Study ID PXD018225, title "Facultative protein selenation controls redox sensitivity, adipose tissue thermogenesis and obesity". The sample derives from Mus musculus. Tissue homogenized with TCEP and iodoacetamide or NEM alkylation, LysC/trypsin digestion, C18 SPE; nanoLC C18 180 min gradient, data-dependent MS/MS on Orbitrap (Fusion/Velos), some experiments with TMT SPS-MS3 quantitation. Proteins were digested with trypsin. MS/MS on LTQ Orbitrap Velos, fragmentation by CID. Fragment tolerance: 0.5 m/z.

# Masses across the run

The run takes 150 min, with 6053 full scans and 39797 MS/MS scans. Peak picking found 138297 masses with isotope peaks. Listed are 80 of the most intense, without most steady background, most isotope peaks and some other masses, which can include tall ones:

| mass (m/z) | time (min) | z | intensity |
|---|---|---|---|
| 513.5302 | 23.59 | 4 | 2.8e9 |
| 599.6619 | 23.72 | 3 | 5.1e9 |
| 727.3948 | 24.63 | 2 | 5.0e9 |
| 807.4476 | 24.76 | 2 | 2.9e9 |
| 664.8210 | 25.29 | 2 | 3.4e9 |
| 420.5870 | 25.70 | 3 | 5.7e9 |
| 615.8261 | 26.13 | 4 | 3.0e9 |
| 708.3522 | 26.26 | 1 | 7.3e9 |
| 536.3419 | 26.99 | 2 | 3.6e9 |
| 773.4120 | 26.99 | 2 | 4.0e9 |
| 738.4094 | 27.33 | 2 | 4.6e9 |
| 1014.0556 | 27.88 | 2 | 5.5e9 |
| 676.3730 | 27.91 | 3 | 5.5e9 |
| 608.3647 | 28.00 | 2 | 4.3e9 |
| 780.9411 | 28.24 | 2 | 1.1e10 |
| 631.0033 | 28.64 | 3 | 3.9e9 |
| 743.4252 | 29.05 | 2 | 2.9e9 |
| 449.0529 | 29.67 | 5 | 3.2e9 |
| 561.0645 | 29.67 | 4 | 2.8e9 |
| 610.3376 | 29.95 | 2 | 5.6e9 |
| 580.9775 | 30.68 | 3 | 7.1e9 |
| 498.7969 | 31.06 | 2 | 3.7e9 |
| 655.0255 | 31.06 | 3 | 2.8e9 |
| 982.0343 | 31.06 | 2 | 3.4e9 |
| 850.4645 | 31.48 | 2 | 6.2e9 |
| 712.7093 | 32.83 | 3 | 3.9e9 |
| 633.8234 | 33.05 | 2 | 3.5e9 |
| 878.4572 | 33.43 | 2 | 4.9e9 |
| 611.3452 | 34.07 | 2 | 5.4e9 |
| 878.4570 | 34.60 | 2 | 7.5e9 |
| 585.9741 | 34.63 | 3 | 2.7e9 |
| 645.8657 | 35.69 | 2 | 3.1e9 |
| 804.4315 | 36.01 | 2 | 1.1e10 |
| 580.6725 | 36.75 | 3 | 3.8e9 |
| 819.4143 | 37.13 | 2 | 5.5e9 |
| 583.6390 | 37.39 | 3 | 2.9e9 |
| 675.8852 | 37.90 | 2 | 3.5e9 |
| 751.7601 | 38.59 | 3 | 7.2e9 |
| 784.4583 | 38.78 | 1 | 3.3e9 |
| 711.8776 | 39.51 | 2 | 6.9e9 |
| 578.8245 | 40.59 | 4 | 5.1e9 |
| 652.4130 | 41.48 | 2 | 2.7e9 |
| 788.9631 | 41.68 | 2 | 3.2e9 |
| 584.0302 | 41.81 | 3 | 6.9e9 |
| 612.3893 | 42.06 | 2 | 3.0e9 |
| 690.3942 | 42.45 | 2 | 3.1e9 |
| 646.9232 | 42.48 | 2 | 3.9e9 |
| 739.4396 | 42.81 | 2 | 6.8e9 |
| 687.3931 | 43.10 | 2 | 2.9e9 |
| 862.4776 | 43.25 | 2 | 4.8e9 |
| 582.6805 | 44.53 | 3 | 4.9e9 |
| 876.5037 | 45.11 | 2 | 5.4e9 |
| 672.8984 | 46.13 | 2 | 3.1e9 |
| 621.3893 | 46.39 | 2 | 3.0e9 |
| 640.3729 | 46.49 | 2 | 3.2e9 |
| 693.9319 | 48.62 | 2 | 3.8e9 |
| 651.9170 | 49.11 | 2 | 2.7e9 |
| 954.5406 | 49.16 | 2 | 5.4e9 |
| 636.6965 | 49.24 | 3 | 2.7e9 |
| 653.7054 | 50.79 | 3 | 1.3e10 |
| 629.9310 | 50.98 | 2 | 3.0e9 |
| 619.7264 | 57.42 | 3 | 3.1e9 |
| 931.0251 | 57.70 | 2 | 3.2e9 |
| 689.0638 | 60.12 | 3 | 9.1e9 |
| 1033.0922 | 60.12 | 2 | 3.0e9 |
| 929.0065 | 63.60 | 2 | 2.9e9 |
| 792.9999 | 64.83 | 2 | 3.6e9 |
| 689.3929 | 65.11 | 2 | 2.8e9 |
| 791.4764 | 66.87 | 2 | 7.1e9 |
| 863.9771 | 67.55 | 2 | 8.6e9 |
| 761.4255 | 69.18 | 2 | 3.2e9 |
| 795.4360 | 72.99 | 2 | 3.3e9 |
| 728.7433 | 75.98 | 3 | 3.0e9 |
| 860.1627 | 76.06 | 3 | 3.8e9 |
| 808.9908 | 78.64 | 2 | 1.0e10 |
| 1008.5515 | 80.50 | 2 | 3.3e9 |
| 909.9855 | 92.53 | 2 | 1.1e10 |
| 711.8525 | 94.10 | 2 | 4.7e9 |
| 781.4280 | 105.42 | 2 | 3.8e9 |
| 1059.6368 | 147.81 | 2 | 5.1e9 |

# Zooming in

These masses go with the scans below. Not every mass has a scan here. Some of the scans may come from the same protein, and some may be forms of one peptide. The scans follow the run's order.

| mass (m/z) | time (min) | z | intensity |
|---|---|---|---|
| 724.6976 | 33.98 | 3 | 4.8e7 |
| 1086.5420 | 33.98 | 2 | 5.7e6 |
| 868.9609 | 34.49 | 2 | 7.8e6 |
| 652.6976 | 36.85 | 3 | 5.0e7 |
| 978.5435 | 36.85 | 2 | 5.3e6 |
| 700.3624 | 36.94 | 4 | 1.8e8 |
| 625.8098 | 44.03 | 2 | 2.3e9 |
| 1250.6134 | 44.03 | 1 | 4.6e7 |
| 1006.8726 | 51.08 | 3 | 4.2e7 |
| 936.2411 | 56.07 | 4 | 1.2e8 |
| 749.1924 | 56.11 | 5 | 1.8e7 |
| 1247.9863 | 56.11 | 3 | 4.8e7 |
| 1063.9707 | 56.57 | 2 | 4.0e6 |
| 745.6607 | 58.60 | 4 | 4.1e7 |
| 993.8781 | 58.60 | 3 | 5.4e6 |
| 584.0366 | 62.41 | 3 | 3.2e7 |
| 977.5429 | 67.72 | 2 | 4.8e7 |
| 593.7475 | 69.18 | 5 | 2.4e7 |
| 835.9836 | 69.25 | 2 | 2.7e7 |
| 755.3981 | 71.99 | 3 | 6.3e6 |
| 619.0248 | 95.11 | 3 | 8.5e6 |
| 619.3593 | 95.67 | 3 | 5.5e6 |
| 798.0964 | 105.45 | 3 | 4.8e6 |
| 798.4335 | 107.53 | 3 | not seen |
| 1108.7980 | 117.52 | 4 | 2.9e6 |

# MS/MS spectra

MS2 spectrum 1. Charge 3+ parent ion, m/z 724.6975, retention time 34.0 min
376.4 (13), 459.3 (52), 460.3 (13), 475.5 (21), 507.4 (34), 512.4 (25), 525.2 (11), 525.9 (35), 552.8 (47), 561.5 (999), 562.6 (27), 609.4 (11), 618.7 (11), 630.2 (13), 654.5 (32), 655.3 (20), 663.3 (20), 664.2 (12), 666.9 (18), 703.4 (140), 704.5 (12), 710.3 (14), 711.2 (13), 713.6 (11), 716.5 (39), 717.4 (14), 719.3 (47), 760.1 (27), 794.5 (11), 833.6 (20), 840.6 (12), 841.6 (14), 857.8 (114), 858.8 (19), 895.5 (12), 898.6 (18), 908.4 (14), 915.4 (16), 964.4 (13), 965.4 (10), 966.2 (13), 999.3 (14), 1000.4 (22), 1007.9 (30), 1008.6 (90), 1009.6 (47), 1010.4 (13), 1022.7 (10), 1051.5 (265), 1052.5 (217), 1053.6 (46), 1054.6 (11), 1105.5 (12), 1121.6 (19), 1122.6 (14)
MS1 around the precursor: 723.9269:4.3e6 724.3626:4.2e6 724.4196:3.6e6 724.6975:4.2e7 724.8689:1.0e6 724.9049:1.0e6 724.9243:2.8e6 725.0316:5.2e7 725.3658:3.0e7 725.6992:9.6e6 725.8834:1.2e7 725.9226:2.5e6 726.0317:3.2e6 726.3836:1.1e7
Peak annotations: 507.4 -> y2 +MK(+229.16) | 654.5 -> y3 +F | 1051.5 -> y6 +PNW | 857.8 -> y12^2 | 459.3 -> b2 +(+229.16)-ND | 475.5 -> b6^2 | 561.5 -> b8^2 +GD | 760.1 -> b11^2 +PNW | 460.3 -> b2+i | 1052.5 -> y6+i
Interpretation: (+229.16)-NDGNYRGDPNWFMK(+229.16)
Confidence in the match: firm
From: Transgelin (Tagln, P37804)

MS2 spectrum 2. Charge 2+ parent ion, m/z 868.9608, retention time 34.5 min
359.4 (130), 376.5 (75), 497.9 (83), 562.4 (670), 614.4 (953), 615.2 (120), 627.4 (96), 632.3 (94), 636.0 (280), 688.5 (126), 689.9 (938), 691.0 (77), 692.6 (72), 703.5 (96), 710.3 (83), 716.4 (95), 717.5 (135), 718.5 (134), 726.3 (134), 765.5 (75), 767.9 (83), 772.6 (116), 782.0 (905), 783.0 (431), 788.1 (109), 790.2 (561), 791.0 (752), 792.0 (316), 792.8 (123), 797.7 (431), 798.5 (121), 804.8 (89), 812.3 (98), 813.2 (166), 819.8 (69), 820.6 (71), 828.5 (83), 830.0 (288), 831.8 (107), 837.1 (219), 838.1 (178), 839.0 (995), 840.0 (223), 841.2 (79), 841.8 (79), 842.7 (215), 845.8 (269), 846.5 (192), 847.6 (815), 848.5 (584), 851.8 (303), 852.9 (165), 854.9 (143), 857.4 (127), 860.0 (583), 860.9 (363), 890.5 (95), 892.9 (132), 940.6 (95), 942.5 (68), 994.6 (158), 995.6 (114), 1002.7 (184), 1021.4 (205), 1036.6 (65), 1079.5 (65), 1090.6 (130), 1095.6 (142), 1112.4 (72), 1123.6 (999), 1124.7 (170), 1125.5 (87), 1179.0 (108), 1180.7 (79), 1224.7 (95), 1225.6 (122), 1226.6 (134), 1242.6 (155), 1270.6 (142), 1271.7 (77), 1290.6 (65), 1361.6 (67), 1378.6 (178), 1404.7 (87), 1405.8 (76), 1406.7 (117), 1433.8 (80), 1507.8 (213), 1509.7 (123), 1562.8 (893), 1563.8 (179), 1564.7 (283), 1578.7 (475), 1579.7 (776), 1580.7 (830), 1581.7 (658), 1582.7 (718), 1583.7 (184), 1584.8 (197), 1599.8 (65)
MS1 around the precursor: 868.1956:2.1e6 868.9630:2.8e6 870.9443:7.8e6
Peak annotations: 614.4 -> y4 | 890.5 -> y6 +FE | 1021.4 -> y7 +M | 1378.6 -> y8 +K(+229.16) | 689.9 -> y8^2 | 359.4 -> b1 +(+229.16)-E | 716.4 -> b2 +K(+229.16) | 847.6 -> b3 +M | 994.6 -> b4 +F | 1123.6 -> b5 +E | 562.4 -> b5^2 | 1270.6 -> b6 +F | 1433.8 -> b7 +Y | 1562.8 -> b8 +E | 782.0 -> b8^2 | 726.3 -> y5-17 | 1361.6 -> y8-17 | 688.5 -> a2 | 860.0 -> p-18^2 | 615.2 -> y4+i | 995.6 -> b4+i | 1124.7 -> b5+i | 1271.7 -> b6+i | 1563.8 -> b8+i
Interpretation: (+229.16)-EK(+229.16)MFEFYER
Confidence in the match: firm
From: NADH dehydrogenase [ubiquinone] iron-sulfur protein 2, mitochondrial (Ndufs2, Q91WD5)

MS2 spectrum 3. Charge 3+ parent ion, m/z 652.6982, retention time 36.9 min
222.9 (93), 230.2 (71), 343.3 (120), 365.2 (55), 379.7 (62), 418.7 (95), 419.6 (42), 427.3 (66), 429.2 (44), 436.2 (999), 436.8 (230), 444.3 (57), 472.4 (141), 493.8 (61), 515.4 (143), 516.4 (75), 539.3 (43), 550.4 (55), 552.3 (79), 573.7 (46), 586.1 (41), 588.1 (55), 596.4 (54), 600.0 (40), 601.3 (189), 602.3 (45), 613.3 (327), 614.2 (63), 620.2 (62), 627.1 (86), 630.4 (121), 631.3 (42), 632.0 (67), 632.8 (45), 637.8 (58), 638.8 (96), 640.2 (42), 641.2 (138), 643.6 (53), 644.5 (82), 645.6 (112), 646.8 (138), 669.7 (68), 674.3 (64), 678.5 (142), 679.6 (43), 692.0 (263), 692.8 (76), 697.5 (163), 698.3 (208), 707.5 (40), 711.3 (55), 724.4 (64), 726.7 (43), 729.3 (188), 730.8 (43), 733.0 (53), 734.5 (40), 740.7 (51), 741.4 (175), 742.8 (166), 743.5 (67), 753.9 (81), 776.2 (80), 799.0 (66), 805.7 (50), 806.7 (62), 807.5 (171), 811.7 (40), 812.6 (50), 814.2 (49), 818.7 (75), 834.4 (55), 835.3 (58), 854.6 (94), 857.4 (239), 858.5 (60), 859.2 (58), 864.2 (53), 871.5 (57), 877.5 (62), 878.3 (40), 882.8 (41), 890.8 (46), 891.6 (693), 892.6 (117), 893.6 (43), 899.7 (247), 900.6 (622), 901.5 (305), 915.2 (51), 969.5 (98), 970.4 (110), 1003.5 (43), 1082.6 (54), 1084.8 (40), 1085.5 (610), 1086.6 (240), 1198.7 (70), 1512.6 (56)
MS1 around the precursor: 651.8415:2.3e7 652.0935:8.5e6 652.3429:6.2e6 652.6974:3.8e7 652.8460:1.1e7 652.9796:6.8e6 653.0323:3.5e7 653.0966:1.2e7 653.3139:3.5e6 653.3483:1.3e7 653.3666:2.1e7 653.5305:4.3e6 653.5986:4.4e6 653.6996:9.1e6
Peak annotations: 222.9 -> y3^2 +LRR | 630.4 -> y5 +GE | 379.7 -> y6^2 +Q | 871.5 -> y7 +L | 436.2 -> y7^2 | 493.8 -> y8^2 +D | 550.4 -> y9^2 +L | 678.5 -> y11^2 +QQ | 742.8 -> y12^2 +E | 807.5 -> y13^2 +E | 343.3 -> b1 +(+229.16)-L | 472.4 -> b2 +E | 601.3 -> b3 +E | 729.3 -> b4 +Q | 857.4 -> b5 +Q | 970.4 -> b6 +L | 1085.5 -> b7 +D | 1198.7 -> b8 +L | 891.6 -> b13^2 | 613.3 -> y5-17 | 741.4 -> y6-17 | 969.5 -> y8-17 | 1082.6 -> y9-17 | 711.3 -> b4-18 | 646.8 -> p-18^3 | 602.3 -> b3+i | 631.3 -> y5+i | 858.5 -> b5+i | 1086.6 -> b7+i
Interpretation: (+229.16)-LEEQQLDLQGELRR
Confidence in the match: firm
From: MICAL-like protein 2 (Micall2, Q3TN34)

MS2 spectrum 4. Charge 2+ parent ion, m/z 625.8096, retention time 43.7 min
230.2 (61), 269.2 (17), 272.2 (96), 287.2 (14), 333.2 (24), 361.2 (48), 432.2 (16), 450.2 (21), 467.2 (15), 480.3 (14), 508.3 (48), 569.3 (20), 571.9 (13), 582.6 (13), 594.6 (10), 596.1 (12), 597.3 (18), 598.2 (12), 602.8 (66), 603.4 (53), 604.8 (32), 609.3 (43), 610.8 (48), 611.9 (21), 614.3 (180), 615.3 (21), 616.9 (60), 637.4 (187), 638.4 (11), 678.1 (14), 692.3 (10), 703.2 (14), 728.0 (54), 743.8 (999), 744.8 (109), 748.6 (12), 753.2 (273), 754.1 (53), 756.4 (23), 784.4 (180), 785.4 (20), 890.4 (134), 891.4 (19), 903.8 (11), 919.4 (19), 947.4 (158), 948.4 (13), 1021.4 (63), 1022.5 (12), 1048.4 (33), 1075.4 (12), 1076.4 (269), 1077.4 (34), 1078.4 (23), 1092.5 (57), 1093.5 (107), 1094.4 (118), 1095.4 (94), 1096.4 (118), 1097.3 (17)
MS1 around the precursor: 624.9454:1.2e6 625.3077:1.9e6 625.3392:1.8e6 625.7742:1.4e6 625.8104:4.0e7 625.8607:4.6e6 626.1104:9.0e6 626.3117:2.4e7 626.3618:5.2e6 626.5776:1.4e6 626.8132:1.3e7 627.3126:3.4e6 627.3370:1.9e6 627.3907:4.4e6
Against scan 2, the neutral mass is about 486.30 Da lighter. Recurring here: that scan's y4 and y6. Moved by the same mass: scan 2's b3 to 361.2 (b1 here), b4 to 508.3 (b2 here), b5 to 637.4 (b3 here), b6 to 784.4 (b4 here), b7 to 947.4 (b5 here).
Peak annotations: 467.2 -> y3 +YER | 614.3 -> y4 +F | 890.4 -> y6 +FE | 361.2 -> b1 +(+229.16)-M | 508.3 -> b2 +F | 637.4 -> b3 +E | 784.4 -> b4 +F | 947.4 -> b5 +Y | 1076.4 -> b6 +E | 450.2 -> y3-17 | 333.2 -> a1 | 609.3 -> a3 | 756.4 -> a4 | 1048.4 -> a6 | 616.9 -> p-18^2 | 615.3 -> y4+i | 638.4 -> b3+i | 785.4 -> b4+i | 891.4 -> y6+i | 948.4 -> b5+i | 1077.4 -> b6+i
Interpretation: (+229.16)-MFEFYER
Confidence in the match: firm
From: NADH dehydrogenase [ubiquinone] iron-sulfur protein 2, mitochondrial (Ndufs2, Q91WD5)

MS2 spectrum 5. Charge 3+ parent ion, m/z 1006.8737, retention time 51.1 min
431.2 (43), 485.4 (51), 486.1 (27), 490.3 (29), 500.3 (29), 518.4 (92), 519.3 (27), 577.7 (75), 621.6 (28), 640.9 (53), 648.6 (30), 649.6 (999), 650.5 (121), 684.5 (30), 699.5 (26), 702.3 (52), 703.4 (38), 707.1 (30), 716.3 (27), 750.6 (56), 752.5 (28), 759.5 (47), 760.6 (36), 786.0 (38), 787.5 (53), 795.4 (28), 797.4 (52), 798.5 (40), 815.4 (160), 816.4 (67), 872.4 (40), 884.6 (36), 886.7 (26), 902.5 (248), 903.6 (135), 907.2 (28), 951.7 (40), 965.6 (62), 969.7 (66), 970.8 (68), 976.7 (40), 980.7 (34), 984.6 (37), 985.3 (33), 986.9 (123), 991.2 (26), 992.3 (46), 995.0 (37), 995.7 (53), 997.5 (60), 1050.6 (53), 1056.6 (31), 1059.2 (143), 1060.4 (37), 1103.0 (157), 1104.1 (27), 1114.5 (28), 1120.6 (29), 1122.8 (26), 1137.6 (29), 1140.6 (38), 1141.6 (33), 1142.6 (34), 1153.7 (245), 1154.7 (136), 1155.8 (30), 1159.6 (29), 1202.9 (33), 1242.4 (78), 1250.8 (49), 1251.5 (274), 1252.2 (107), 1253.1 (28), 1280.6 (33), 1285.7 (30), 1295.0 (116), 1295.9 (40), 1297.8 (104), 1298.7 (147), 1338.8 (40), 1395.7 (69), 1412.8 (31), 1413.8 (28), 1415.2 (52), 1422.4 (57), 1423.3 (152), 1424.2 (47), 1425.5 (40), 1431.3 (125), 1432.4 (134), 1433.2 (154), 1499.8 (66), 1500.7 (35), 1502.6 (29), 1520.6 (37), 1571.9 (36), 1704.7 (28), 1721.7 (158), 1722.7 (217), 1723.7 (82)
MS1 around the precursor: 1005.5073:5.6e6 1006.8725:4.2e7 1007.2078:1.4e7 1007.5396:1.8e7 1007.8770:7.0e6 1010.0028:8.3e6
Peak annotations: 759.5 -> y5 | 969.7 -> y7 +PL | 1056.6 -> y8 +S | 1153.7 -> y9 +P | 1297.8 -> y11 +GS | 649.6 -> y11^2 | 1412.8 -> y12 +D | 1499.8 -> y13 +S | 750.6 -> y13^2 | 786.0 -> y14^2 +A | 1059.2 -> y19^2 | 1103.0 -> y20^2 +S | 1251.5 -> y23^2 +PSI | 1295.0 -> y24^2 +S | 431.2 -> b2 +(+229.16)-NS | 518.4 -> b3 +S | 702.3 -> b5 +PS | 815.4 -> b6 +I | 902.5 -> b7 +S | 1721.7 -> b15 | 951.7 -> y7-18 | 490.3 -> a3 | 519.3 -> b3+i | 816.4 -> b6+i | 903.6 -> b7+i | 1154.7 -> y9+i | 1500.7 -> y13+i
Interpretation: (+229.16)-NSSPSISPNTSFASDGSPSPLGGIK(+229.16)R
Confidence in the match: firm
From: 5'-3' exoribonuclease 2 (Xrn2, Q9DBR1)

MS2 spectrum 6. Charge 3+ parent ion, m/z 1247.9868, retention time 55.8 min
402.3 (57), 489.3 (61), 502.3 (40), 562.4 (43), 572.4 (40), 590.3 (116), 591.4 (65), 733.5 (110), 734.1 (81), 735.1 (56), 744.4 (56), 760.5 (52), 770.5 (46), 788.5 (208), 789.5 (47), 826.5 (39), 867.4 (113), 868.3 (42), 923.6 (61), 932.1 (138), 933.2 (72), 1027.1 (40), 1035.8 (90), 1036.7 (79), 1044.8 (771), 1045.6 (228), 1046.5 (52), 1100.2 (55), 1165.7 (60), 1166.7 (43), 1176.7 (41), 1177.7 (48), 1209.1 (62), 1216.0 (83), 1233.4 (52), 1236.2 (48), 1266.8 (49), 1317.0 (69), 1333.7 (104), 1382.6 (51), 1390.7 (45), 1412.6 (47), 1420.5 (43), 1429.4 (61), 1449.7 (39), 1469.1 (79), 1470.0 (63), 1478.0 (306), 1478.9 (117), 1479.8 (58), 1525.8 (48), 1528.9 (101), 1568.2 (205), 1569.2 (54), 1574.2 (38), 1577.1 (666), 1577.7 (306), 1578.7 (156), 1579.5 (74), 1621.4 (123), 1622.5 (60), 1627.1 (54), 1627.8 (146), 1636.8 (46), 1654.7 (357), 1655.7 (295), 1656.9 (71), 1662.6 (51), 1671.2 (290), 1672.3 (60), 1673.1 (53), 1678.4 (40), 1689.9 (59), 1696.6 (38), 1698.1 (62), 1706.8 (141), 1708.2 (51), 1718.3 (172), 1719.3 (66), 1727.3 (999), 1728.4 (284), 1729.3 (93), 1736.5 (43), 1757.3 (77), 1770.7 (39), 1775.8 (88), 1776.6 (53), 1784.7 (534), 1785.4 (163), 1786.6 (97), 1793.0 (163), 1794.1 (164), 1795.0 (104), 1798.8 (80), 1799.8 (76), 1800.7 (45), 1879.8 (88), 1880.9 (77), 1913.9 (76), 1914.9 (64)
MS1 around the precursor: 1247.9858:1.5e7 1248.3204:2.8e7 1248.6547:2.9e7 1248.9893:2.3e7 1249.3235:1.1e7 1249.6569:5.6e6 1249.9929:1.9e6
Peak annotations: 502.3 -> y4 | 733.5 -> y13^2 | 826.5 -> y15^2 +GE | 932.1 -> y17^2 +PN | 1044.8 -> y19^2 +PQ | 1165.7 -> y21^2 +LE | 1209.1 -> y22^2 +S | 1429.4 -> y27^2 | 1478.0 -> y28^2 +P | 1577.1 -> y30^2 +PT | 1671.2 -> y32^2 +ST | 1706.8 -> y33^2 +A | 402.3 -> b2 +(+229.16)-TA | 489.3 -> b3 +S | 590.3 -> b4 +T | 788.5 -> b6 +PT | 1412.6 -> b13 | 1525.8 -> b14 +L | 1654.7 -> b15 +E | 1879.8 -> b17 +PQ | 1727.3 -> b32^2 | 1784.7 -> b33^2 +D | 1577.7 -> y14-17 | 1035.8 -> y19-18^2 | 1636.8 -> b15-18 | 867.4 -> b7-18 or y7-17 | 1568.2 -> y30-18^2 or y30-17^2 | 1718.3 -> b32-18^2 or b32-17^2 | 1775.8 -> b33-18^2 or b33-17^2 | 789.5 -> b6+i | 1578.7 -> y14-17+i | 1655.7 -> b15+i | 1880.9 -> b17+i
Interpretation: (+229.16)-TASTPTPPQTGGSLEPQPNGESPQVAVIIRPDDR
Confidence in the match: firm
From: Eukaryotic translation initiation factor 4 gamma 1 (Eif4g1, Q6NZJ6)

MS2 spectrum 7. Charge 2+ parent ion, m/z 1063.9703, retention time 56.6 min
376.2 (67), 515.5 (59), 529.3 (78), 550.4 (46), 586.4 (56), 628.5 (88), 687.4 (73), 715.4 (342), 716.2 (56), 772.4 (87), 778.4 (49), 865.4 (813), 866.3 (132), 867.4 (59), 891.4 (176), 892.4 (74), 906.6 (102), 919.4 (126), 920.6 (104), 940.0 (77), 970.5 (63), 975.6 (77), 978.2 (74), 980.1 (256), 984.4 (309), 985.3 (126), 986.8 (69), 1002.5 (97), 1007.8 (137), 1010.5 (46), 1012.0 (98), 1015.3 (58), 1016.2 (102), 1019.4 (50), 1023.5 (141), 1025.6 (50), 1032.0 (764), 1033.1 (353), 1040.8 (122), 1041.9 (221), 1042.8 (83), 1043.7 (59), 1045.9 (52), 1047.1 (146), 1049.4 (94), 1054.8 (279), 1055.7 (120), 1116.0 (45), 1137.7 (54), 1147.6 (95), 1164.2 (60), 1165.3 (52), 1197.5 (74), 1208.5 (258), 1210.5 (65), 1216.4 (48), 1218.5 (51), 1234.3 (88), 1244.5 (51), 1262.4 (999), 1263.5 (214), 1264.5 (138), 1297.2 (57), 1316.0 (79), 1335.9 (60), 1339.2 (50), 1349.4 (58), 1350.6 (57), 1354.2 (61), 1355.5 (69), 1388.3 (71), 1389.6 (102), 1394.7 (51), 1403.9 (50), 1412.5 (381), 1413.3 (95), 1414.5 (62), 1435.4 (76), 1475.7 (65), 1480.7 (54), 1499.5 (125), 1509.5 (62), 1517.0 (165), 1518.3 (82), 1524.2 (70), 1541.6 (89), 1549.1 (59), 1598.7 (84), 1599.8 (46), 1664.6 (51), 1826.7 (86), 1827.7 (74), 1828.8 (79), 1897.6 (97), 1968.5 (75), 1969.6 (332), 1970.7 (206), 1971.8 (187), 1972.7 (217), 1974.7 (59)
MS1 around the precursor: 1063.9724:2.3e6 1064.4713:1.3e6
Peak annotations: 376.2 -> y1 +K(+229.16) | 550.4 -> y3 +SS | 778.4 -> y4 +C(+125.05) | 865.4 -> y5 +S | 1208.5 -> y7 +C(+125.05)D | 1355.5 -> y8 +F | 1412.5 -> y9 +G | 1541.6 -> y10 +E | 1598.7 -> y11 +G | 1826.7 -> y12 +C(+125.05) | 529.3 -> b2 +(+229.16)-AC(+125.05) | 586.4 -> b3 +G | 715.4 -> b4 +E | 772.4 -> b5 +G | 919.4 -> b6 +F | 1147.6 -> b7 +C(+125.05) | 1262.4 -> b8 +D | 1349.4 -> b9 +S | 1664.6 -> b11 +C(+125.05)S | 1394.7 -> y9-18 | 1244.5 -> b8-18 | 687.4 -> a4 | 891.4 -> a6 | 1054.8 -> p-18^2 | 716.2 -> b4+i | 866.3 -> y5+i | 1263.5 -> b8+i | 1350.6 -> b9+i | 1599.8 -> y11+i | 1827.7 -> y12+i
Interpretation: (+229.16)-AC(+125.05)GEGFC(+125.05)DSC(+125.05)SSK(+229.16)
Confidence in the match: firm
From: Zinc finger FYVE domain-containing protein 1 (Zfyve1, Q810J8)

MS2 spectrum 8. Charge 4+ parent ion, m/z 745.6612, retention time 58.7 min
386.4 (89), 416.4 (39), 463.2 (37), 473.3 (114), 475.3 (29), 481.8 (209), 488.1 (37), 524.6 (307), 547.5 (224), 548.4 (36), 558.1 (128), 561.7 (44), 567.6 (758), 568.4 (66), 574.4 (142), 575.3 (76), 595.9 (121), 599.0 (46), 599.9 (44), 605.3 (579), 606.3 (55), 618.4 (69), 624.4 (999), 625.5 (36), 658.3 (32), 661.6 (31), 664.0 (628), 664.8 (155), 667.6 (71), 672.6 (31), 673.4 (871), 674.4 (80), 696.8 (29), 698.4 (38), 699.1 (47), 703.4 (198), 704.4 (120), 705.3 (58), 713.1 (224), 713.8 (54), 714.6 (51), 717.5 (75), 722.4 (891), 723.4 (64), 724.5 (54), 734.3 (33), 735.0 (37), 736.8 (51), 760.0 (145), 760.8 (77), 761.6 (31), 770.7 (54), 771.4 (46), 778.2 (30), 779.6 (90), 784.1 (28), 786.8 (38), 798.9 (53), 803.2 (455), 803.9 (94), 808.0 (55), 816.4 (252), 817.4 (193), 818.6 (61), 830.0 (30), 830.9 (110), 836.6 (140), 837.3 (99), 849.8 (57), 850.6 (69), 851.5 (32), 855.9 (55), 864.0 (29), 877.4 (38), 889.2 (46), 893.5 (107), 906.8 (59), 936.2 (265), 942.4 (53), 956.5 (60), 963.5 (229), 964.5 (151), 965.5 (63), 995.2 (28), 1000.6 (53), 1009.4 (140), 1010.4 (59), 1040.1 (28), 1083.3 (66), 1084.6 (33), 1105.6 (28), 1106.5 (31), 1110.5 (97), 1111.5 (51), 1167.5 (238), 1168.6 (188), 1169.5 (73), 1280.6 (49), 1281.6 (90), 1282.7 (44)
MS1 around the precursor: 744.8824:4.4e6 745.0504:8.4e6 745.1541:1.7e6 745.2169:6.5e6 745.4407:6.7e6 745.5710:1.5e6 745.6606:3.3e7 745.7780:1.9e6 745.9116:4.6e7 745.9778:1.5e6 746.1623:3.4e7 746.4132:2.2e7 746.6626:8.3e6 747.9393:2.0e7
Peak annotations: 473.3 -> y4 | 574.4 -> y5 +T | 703.4 -> y6 +E | 816.4 -> y7 +L | 963.5 -> y8 +F | 1110.5 -> y9 +F | 1167.5 -> y10 +G | 1280.6 -> y11 +L | 771.4 -> b3 +(+229.16)-SPK(+229.16) | 547.5 -> b7^2 | 595.9 -> b8^2 +P | 524.6 -> b11^3 +HDQ | 567.6 -> b12^3 +E | 605.3 -> b13^3 +L | 624.4 -> b14^3 +G | 1009.4 -> b15^2 +F | 673.4 -> b15^3 | 760.0 -> b17^3 +FL | 803.2 -> b18^3 +E | 836.6 -> b19^3 +T | 386.4 -> b3^2 or a2 | 964.5 -> y8+i | 1111.5 -> y9+i | 1168.6 -> y10+i
Interpretation: (+229.16)-SPK(+229.16)PGPAPHDQELGFFLETGLQR
Confidence in the match: firm
From: Tetratricopeptide repeat protein 7B (Ttc7b, E9Q6P5)

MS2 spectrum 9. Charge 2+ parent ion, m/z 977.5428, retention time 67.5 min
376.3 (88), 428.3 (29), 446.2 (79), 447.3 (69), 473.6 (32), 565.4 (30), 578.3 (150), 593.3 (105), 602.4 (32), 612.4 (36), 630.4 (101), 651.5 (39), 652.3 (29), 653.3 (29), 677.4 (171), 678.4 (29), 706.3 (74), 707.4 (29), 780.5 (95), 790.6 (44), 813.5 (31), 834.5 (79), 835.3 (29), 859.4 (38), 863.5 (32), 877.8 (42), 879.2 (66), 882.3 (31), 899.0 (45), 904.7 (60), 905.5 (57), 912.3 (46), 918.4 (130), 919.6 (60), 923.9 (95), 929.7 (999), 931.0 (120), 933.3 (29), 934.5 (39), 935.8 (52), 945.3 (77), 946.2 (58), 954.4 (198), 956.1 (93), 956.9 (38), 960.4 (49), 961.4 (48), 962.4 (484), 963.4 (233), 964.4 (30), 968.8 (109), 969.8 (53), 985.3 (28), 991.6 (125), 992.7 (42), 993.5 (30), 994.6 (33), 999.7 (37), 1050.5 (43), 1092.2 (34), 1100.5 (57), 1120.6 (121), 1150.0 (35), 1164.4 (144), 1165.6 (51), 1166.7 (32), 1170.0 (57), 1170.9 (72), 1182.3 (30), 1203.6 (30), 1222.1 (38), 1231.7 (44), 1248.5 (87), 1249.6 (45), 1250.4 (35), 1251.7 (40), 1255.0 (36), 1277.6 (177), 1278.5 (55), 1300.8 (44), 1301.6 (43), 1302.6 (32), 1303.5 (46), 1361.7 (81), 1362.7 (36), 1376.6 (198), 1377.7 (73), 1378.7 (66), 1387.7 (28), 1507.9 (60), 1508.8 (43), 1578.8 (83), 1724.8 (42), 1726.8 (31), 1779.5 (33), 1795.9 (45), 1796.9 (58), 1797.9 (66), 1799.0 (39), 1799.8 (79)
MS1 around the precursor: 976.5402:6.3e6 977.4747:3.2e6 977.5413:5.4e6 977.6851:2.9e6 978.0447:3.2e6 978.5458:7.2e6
Peak annotations: 376.3 -> y1 +K(+229.16) | 447.3 -> y2 +A | 578.3 -> y3 +M | 677.4 -> y4 +V | 790.6 -> y5 +L | 991.6 -> y7 +SN | 1120.6 -> y8 +E | 1248.5 -> y9 +Q | 1361.7 -> y10 +L | 446.2 -> b2 +(+229.16)-SE | 593.3 -> b3 +F | 706.3 -> b4 +L | 834.5 -> b5 +Q | 1050.5 -> b7 +ES | 1164.4 -> b8 +N | 1277.6 -> b9 +L | 1376.6 -> b10 +V | 1507.9 -> b11 +M | 1578.8 -> b12 +A | 428.3 -> b2-18 | 968.8 -> p-18^2 | 707.4 -> b4+i | 835.3 -> b5+i | 992.7 -> y7+i | 1165.6 -> b8+i | 1278.5 -> b9+i | 1362.7 -> y10+i | 1377.7 -> b10+i
Interpretation: (+229.16)-SEFLQESNLVMAK(+229.16)
Confidence in the match: firm
From: Tetratricopeptide repeat protein 7B (Ttc7b, E9Q6P5)

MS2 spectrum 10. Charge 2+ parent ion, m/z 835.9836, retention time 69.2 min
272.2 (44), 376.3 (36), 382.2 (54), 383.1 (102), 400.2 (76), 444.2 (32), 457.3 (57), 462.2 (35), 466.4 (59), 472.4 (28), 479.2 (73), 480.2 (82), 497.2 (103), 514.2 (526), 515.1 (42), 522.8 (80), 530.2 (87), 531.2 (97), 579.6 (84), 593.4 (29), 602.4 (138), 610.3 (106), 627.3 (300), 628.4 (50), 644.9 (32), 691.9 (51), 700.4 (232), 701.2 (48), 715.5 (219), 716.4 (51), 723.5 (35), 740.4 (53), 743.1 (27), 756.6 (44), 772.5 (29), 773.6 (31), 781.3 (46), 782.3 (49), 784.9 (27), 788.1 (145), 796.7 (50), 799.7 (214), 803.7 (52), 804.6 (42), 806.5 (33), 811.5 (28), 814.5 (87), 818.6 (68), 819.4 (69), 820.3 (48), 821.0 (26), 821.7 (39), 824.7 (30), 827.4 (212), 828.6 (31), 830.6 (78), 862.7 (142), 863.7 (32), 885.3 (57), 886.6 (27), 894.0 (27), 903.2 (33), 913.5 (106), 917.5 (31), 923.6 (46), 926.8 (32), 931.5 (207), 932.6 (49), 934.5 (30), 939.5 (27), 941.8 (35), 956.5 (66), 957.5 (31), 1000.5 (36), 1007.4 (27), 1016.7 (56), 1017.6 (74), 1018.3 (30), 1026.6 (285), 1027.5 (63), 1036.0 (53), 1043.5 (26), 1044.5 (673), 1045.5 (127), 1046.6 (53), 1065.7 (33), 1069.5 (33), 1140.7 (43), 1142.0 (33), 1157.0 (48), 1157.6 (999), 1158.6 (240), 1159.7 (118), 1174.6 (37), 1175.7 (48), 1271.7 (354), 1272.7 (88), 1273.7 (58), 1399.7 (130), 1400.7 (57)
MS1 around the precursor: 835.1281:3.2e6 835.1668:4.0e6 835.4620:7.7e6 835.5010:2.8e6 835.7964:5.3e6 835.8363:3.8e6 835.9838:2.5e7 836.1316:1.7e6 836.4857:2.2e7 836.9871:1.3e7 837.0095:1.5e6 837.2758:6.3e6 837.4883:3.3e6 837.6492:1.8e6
Peak annotations: -
Interpretation: not identified

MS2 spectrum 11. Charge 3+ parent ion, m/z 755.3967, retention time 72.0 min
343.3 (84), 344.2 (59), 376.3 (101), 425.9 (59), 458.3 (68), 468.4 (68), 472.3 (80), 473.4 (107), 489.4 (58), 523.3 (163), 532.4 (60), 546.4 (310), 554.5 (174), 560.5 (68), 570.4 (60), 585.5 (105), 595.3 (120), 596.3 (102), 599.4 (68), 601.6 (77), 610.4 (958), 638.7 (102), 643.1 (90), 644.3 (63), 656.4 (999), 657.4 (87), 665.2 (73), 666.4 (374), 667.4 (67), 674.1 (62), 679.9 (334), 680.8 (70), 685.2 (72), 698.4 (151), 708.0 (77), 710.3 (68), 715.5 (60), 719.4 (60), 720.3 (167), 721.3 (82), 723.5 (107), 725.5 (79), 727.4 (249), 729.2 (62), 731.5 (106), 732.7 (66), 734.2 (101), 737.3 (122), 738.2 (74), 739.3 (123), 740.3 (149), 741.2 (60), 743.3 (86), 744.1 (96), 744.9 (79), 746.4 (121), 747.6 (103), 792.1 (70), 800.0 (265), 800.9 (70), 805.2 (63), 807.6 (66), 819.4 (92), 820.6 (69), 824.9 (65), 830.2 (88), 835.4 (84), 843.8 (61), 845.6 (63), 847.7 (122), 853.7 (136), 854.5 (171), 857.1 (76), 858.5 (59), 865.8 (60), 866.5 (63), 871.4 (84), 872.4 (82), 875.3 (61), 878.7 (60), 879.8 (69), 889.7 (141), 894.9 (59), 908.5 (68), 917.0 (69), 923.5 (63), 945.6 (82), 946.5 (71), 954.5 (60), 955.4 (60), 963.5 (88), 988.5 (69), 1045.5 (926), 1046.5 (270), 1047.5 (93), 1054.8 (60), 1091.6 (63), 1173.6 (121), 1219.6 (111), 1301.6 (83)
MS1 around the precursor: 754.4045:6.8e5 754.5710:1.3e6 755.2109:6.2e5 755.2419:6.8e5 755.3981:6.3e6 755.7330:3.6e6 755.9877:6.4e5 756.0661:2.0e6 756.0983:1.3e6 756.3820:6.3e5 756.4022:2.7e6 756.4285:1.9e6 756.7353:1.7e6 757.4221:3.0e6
Peak annotations: 720.3 -> y5 | 819.4 -> y6 +V | 1045.5 -> y8 +PE | 523.3 -> y8^2 | 1173.6 -> y9 +Q | 1301.6 -> y10 +Q | 708.0 -> y11^2 +L | 800.0 -> y13^2 +PS | 835.4 -> y14^2 +A | 343.3 -> b1 +(+229.16)-L | 458.3 -> b2 +D | 595.3 -> b3 +H | 666.4 -> b4 +A | 963.5 -> b7 +PSL | 1091.6 -> b8 +Q | 546.4 -> b8^2 | 1219.6 -> b9 +Q | 610.4 -> b9^2 | 723.5 -> b11^2 +PE | 945.6 -> b7-18 | 667.4 -> b4+i | 721.3 -> y5+i | 1046.5 -> y8+i
Interpretation: (+229.16)-LDHAPSLQQPEVC(+125.05)FIGR
Confidence in the match: firm
From: GTP-binding protein 8 (Gtpbp8, Q9CY28)

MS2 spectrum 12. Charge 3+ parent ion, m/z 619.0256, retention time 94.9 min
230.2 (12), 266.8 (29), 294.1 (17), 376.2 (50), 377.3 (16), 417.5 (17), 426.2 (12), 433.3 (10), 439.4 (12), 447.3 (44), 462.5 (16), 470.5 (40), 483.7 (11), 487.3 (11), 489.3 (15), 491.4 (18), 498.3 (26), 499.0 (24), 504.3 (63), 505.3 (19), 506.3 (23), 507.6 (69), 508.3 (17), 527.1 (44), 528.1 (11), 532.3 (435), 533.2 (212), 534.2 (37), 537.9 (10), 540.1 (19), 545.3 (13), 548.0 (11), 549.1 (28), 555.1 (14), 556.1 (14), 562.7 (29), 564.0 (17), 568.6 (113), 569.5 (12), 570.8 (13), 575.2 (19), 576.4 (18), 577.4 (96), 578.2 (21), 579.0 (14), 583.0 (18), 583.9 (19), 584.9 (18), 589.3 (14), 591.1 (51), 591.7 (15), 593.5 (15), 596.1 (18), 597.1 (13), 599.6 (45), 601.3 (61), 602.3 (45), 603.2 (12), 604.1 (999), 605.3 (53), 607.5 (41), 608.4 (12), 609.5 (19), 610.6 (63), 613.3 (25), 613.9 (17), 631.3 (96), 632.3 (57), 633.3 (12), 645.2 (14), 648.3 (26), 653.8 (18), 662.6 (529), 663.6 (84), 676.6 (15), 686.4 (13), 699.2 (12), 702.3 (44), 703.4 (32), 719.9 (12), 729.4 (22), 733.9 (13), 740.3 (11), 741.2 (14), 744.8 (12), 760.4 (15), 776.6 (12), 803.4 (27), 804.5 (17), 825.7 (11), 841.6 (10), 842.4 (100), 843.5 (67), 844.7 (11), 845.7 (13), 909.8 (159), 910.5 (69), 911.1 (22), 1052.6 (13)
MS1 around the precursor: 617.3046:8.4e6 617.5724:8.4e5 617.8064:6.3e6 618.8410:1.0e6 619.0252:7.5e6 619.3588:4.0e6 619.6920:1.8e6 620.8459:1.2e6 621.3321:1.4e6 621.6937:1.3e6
Peak annotations: 532.3 -> y4 | 266.8 -> y4^2 | 631.3 -> y5 +V | 702.3 -> y6 +A | 803.4 -> y7 +T | 729.4 -> b5 | 842.4 -> b6 +L | 577.4 -> b9^2 +PLT | 662.6 -> b11^2 +AV | 568.6 -> b9-18^2 | 604.1 -> b10-18^2 | 804.5 -> y7+i | 843.5 -> b6+i
Interpretation: (+229.16)-VGLDDLPLTAVPPYR
Confidence in the match: good
From: Tetratricopeptide repeat protein 7B (Ttc7b, E9Q6P5)

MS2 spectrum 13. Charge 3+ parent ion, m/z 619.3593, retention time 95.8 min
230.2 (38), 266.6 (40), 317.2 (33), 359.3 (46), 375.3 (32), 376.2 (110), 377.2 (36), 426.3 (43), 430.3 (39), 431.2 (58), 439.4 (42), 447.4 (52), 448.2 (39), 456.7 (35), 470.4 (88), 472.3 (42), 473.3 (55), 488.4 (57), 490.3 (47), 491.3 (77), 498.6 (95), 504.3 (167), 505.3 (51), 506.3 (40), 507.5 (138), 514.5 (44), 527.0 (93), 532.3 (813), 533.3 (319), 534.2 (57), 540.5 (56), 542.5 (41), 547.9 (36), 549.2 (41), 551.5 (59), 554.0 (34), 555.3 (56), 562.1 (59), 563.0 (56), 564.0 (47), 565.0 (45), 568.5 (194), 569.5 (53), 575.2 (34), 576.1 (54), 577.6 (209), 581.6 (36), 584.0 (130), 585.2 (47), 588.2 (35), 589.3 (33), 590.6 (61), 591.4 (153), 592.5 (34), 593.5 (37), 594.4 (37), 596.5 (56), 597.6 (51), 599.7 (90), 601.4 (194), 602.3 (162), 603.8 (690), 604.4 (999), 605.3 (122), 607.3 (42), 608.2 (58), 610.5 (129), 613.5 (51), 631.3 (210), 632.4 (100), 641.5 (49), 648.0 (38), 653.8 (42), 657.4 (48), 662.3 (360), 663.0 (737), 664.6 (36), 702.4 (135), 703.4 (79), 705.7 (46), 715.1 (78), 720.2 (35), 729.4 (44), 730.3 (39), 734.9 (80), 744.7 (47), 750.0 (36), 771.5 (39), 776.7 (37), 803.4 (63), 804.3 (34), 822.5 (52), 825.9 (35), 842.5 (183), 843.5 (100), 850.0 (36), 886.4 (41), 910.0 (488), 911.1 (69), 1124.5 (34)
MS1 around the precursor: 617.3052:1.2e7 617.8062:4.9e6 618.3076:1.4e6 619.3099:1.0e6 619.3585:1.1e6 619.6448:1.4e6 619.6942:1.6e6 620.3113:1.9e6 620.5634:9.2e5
Peak annotations: 532.3 -> y4 | 631.3 -> y5 +V | 702.4 -> y6 +A | 803.4 -> y7 +T | 507.5 -> y9^2 +PL | 729.4 -> b5 | 842.5 -> b6 +L | 470.4 -> b7^2 +P | 527.0 -> b8^2 +L | 577.6 -> b9^2 +T | 662.3 -> b11^2 +AV | 568.5 -> b9-18^2 | 603.8 -> b10-18^2 | 533.3 -> y4+i | 632.4 -> y5+i | 703.4 -> y6+i | 804.3 -> y7+i | 843.5 -> b6+i
Interpretation: (+229.16)-VGLDDLPLTAVPPYR isolated at M+1
Confidence in the match: fair
From: Tetratricopeptide repeat protein 7B (Ttc7b, E9Q6P5), if the peptide is right

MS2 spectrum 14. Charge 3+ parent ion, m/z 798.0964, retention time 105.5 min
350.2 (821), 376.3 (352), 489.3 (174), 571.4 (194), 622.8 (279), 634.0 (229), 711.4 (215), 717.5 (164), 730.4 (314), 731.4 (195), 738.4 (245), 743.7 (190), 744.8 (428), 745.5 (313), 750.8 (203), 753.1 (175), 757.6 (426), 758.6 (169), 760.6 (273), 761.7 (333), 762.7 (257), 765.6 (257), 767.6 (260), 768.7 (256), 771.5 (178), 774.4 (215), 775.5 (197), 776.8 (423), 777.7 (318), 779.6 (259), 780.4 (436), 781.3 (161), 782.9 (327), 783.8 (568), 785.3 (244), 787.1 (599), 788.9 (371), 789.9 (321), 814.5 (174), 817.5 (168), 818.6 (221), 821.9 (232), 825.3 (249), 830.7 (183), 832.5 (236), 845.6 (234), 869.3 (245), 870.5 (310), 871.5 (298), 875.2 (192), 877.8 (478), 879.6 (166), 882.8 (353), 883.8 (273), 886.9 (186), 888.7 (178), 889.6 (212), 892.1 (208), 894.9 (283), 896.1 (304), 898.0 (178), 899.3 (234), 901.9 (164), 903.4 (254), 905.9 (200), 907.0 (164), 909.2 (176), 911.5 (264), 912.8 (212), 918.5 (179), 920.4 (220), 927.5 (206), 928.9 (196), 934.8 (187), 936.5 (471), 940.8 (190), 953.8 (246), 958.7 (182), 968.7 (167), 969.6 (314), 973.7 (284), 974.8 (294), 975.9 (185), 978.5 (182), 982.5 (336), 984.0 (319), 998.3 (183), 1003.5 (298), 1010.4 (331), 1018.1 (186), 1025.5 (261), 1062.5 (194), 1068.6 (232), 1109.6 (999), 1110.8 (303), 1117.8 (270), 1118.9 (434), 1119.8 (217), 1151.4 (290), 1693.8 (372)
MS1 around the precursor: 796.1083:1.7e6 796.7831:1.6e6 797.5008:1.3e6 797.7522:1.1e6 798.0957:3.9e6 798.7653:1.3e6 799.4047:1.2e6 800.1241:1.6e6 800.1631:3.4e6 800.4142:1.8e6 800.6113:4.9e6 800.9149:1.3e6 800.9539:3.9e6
Peak annotations: 350.2 -> y6^2 | 814.5 -> y7 +D | 761.7 -> y13^2 | 818.6 -> y14^2 +I | 1025.5 -> y17^2 +VEW | 571.4 -> b3 +(+229.16)-LVE | 757.6 -> b4 +W | 870.5 -> b5 +I | 969.6 -> b6 +V | 1068.6 -> b7 +V | 1693.8 -> b12 | 1003.5 -> b15^2 +VGR | 1109.6 -> b17^2 +PD | 911.5 -> y8 or y15^2 | 758.6 -> b4+i
Interpretation: (+229.16)-LVEWIVVQC(+125.05)GPDVGRPDR
Confidence in the match: firm
From: Transgelin (Tagln, P37804)

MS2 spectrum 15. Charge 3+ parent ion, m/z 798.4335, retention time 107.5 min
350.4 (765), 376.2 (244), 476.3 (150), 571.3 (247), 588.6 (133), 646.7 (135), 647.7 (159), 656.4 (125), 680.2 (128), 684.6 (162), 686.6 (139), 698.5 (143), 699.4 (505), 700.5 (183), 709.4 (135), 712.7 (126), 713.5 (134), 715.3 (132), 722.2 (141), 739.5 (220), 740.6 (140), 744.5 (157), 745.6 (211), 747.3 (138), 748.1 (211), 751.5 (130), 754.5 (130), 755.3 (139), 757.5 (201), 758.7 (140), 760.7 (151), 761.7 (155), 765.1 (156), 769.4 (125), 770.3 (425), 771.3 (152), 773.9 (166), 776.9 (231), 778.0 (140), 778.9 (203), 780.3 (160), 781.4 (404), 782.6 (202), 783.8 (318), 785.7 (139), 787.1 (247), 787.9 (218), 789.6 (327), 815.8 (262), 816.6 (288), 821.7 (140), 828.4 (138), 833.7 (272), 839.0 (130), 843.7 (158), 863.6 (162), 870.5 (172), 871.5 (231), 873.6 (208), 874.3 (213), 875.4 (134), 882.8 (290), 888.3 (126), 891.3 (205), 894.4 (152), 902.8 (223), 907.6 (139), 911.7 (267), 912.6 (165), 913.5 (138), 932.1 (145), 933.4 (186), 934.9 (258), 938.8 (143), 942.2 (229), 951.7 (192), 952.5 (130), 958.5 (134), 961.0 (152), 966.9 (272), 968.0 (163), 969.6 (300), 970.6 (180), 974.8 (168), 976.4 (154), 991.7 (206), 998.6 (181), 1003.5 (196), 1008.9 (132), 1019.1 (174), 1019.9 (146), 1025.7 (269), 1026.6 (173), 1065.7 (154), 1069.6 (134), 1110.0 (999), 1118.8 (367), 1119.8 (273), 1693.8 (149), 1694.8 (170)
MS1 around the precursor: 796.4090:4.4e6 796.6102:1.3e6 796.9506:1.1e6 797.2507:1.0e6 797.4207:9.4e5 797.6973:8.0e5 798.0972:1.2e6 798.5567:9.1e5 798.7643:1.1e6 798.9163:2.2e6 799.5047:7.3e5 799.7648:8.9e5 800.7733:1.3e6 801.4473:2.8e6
Peak annotations: 699.4 -> y6 | 350.4 -> y6^2 | 712.7 -> y12^2 | 976.4 -> y16^2 | 1025.7 -> y17^2 +V | 571.3 -> b3 +(+229.16)-LVE | 757.5 -> b4 +W | 870.5 -> b5 +I | 969.6 -> b6 +V | 789.6 -> b11^2 | 1693.8 -> b12 +D | 1003.5 -> b15^2 +VGR | 1110.0 -> b17^2 +PD | 894.4 -> y8-17 | 739.5 -> b4-18 | 781.4 -> b11-18^2 | 911.7 -> y15^2 or y8 | 700.5 -> y6+i | 970.6 -> b6+i | 1694.8 -> b12+i
Interpretation: (+229.16)-LVEWIVVQC(+125.05)GPDVGRPDR isolated at M+1
Confidence in the match: firm
From: Transgelin (Tagln, P37804)

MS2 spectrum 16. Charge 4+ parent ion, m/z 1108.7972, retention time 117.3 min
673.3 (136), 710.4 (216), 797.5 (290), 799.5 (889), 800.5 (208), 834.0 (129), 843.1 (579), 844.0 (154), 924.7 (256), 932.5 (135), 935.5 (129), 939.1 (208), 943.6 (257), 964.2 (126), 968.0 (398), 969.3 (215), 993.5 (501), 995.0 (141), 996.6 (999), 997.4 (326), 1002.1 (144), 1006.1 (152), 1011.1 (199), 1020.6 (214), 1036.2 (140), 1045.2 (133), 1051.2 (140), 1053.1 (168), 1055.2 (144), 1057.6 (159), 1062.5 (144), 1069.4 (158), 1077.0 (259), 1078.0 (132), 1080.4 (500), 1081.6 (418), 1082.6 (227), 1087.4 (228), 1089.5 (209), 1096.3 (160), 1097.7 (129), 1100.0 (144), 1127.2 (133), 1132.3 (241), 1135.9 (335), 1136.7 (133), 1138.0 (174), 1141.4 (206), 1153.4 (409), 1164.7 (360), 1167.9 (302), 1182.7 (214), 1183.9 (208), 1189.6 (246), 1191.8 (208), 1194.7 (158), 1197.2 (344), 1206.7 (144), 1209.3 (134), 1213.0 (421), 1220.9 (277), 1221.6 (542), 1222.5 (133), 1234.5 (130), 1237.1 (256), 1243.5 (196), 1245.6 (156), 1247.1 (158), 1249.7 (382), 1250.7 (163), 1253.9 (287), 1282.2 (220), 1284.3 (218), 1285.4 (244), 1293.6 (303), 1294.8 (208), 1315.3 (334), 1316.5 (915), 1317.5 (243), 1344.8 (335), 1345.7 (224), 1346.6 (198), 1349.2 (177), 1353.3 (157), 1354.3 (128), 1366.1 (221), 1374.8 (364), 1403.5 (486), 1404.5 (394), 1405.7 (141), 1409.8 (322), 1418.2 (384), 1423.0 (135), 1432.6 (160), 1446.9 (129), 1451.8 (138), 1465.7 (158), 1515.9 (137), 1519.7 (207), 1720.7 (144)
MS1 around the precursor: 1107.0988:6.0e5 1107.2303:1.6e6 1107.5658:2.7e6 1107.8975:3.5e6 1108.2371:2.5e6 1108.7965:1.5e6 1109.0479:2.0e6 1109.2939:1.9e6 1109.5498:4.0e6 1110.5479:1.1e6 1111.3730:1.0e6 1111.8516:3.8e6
Peak annotations: 710.4 -> y4 | 797.5 -> y5 +S | 993.5 -> y7 +PV | 1080.4 -> y8 +S | 1243.5 -> y9 +Y | 1344.8 -> y10 +T | 799.5 -> y13^2 +PGV | 843.1 -> y14^2 +S | 968.0 -> y16^2 +SY | 996.6 -> y17^2 +G | 1053.1 -> y18^2 +L | 1197.2 -> y22^2 | 1253.9 -> y23^2 +L | 1282.2 -> y24^2 +G | 1096.3 -> b7 | 1316.5 -> b9 +GY | 1403.5 -> b10 +S | 1135.9 -> b19^2 | 1164.7 -> b20^2 +G | 1249.7 -> b22^2 +LG | 1293.6 -> b23^2 +S | 1374.8 -> b24^2 +Y | 1418.2 -> b25^2 +S | 1062.5 -> y8-18 | 1153.4 -> b8 or y21^2 | 1317.5 -> b9+i | 1345.7 -> y10+i | 1404.5 -> b10+i
Interpretation: (+229.16)-FATSC(+125.05)MTGYSPQLQGLSSGGLGSYSPGVTYSPVSGYNK(+229.16)
Confidence in the match: firm
From: Transmembrane protein 209 (Tmem209, Q8BRG8)

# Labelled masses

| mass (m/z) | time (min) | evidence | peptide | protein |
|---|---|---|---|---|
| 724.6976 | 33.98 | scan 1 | (+229.16)-NDGNYRGDPNWFMK(+229.16) | Tagln |
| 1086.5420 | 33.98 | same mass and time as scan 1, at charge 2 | (+229.16)-NDGNYRGDPNWFMK(+229.16) | Tagln |
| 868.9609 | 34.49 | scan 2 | (+229.16)-EK(+229.16)MFEFYER | Ndufs2 |
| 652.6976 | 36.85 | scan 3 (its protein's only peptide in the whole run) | (+229.16)-LEEQQLDLQGELRR | Micall2 (rests on one peptide) |
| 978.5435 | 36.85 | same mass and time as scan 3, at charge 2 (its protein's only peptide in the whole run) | (+229.16)-LEEQQLDLQGELRR | Micall2 (rests on one peptide) |
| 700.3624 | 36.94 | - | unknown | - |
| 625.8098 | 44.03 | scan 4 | (+229.16)-MFEFYER | Ndufs2 |
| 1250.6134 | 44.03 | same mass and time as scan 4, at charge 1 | (+229.16)-MFEFYER | Ndufs2 |
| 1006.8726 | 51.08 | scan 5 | (+229.16)-NSSPSISPNTSFASDGSPSPLGGIK(+229.16)R | Xrn2 |
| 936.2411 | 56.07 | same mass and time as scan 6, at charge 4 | (+229.16)-TASTPTPPQTGGSLEPQPNGESPQVAVIIRPDDR | Eif4g1 |
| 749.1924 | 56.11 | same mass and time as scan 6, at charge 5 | (+229.16)-TASTPTPPQTGGSLEPQPNGESPQVAVIIRPDDR | Eif4g1 |
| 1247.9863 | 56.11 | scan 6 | (+229.16)-TASTPTPPQTGGSLEPQPNGESPQVAVIIRPDDR | Eif4g1 |
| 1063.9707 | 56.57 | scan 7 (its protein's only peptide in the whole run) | (+229.16)-AC(+125.05)GEGFC(+125.05)DSC(+125.05)SSK(+229.16) | Zfyve1 (rests on one peptide) |
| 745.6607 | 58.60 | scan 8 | (+229.16)-SPK(+229.16)PGPAPHDQELGFFLETGLQR | Ttc7b |
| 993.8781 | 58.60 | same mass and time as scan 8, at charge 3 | (+229.16)-SPK(+229.16)PGPAPHDQELGFFLETGLQR | Ttc7b |
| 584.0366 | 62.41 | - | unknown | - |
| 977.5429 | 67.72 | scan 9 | (+229.16)-SEFLQESNLVMAK(+229.16) | Ttc7b |
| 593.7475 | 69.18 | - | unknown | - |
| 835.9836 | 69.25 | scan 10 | unknown | - |
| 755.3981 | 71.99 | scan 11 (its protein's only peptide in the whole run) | (+229.16)-LDHAPSLQQPEVC(+125.05)FIGR | Gtpbp8 (rests on one peptide) |
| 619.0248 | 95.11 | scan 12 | (+229.16)-VGLDDLPLTAVPPYR | Ttc7b |
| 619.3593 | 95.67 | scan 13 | (+229.16)-VGLDDLPLTAVPPYR isolated at M+1 (uncertain) | Ttc7b, if the peptide is right |
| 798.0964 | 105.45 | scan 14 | (+229.16)-LVEWIVVQC(+125.05)GPDVGRPDR | Tagln |
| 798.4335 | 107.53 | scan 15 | (+229.16)-LVEWIVVQC(+125.05)GPDVGRPDR isolated at M+1 | Tagln |
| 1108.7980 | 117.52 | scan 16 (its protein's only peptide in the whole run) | (+229.16)-FATSC(+125.05)MTGYSPQLQGLSSGGLGSYSPGVTYSPVSGYNK(+229.16) | Tmem209 (rests on one peptide) |

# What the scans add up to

- Scans 1, 14 and 15: 2 peptides of Transgelin (Tagln, P37804). These scans cover residues 30-47 and 141-154 of its 201 residues.
- Scans 2 and 4: 2 peptides of NADH dehydrogenase [ubiquinone] iron-sulfur protein 2, mitochondrial (Ndufs2, Q91WD5). These scans cover residues 208-216 of its 463 residues.
- Scans 8, 9 and 12: 3 peptides of Tetratricopeptide repeat protein 7B (Ttc7b, E9Q6P5). These scans cover residues 93-105, 123-137 and 202-224 of its 843 residues. Scan 13 may belong here too.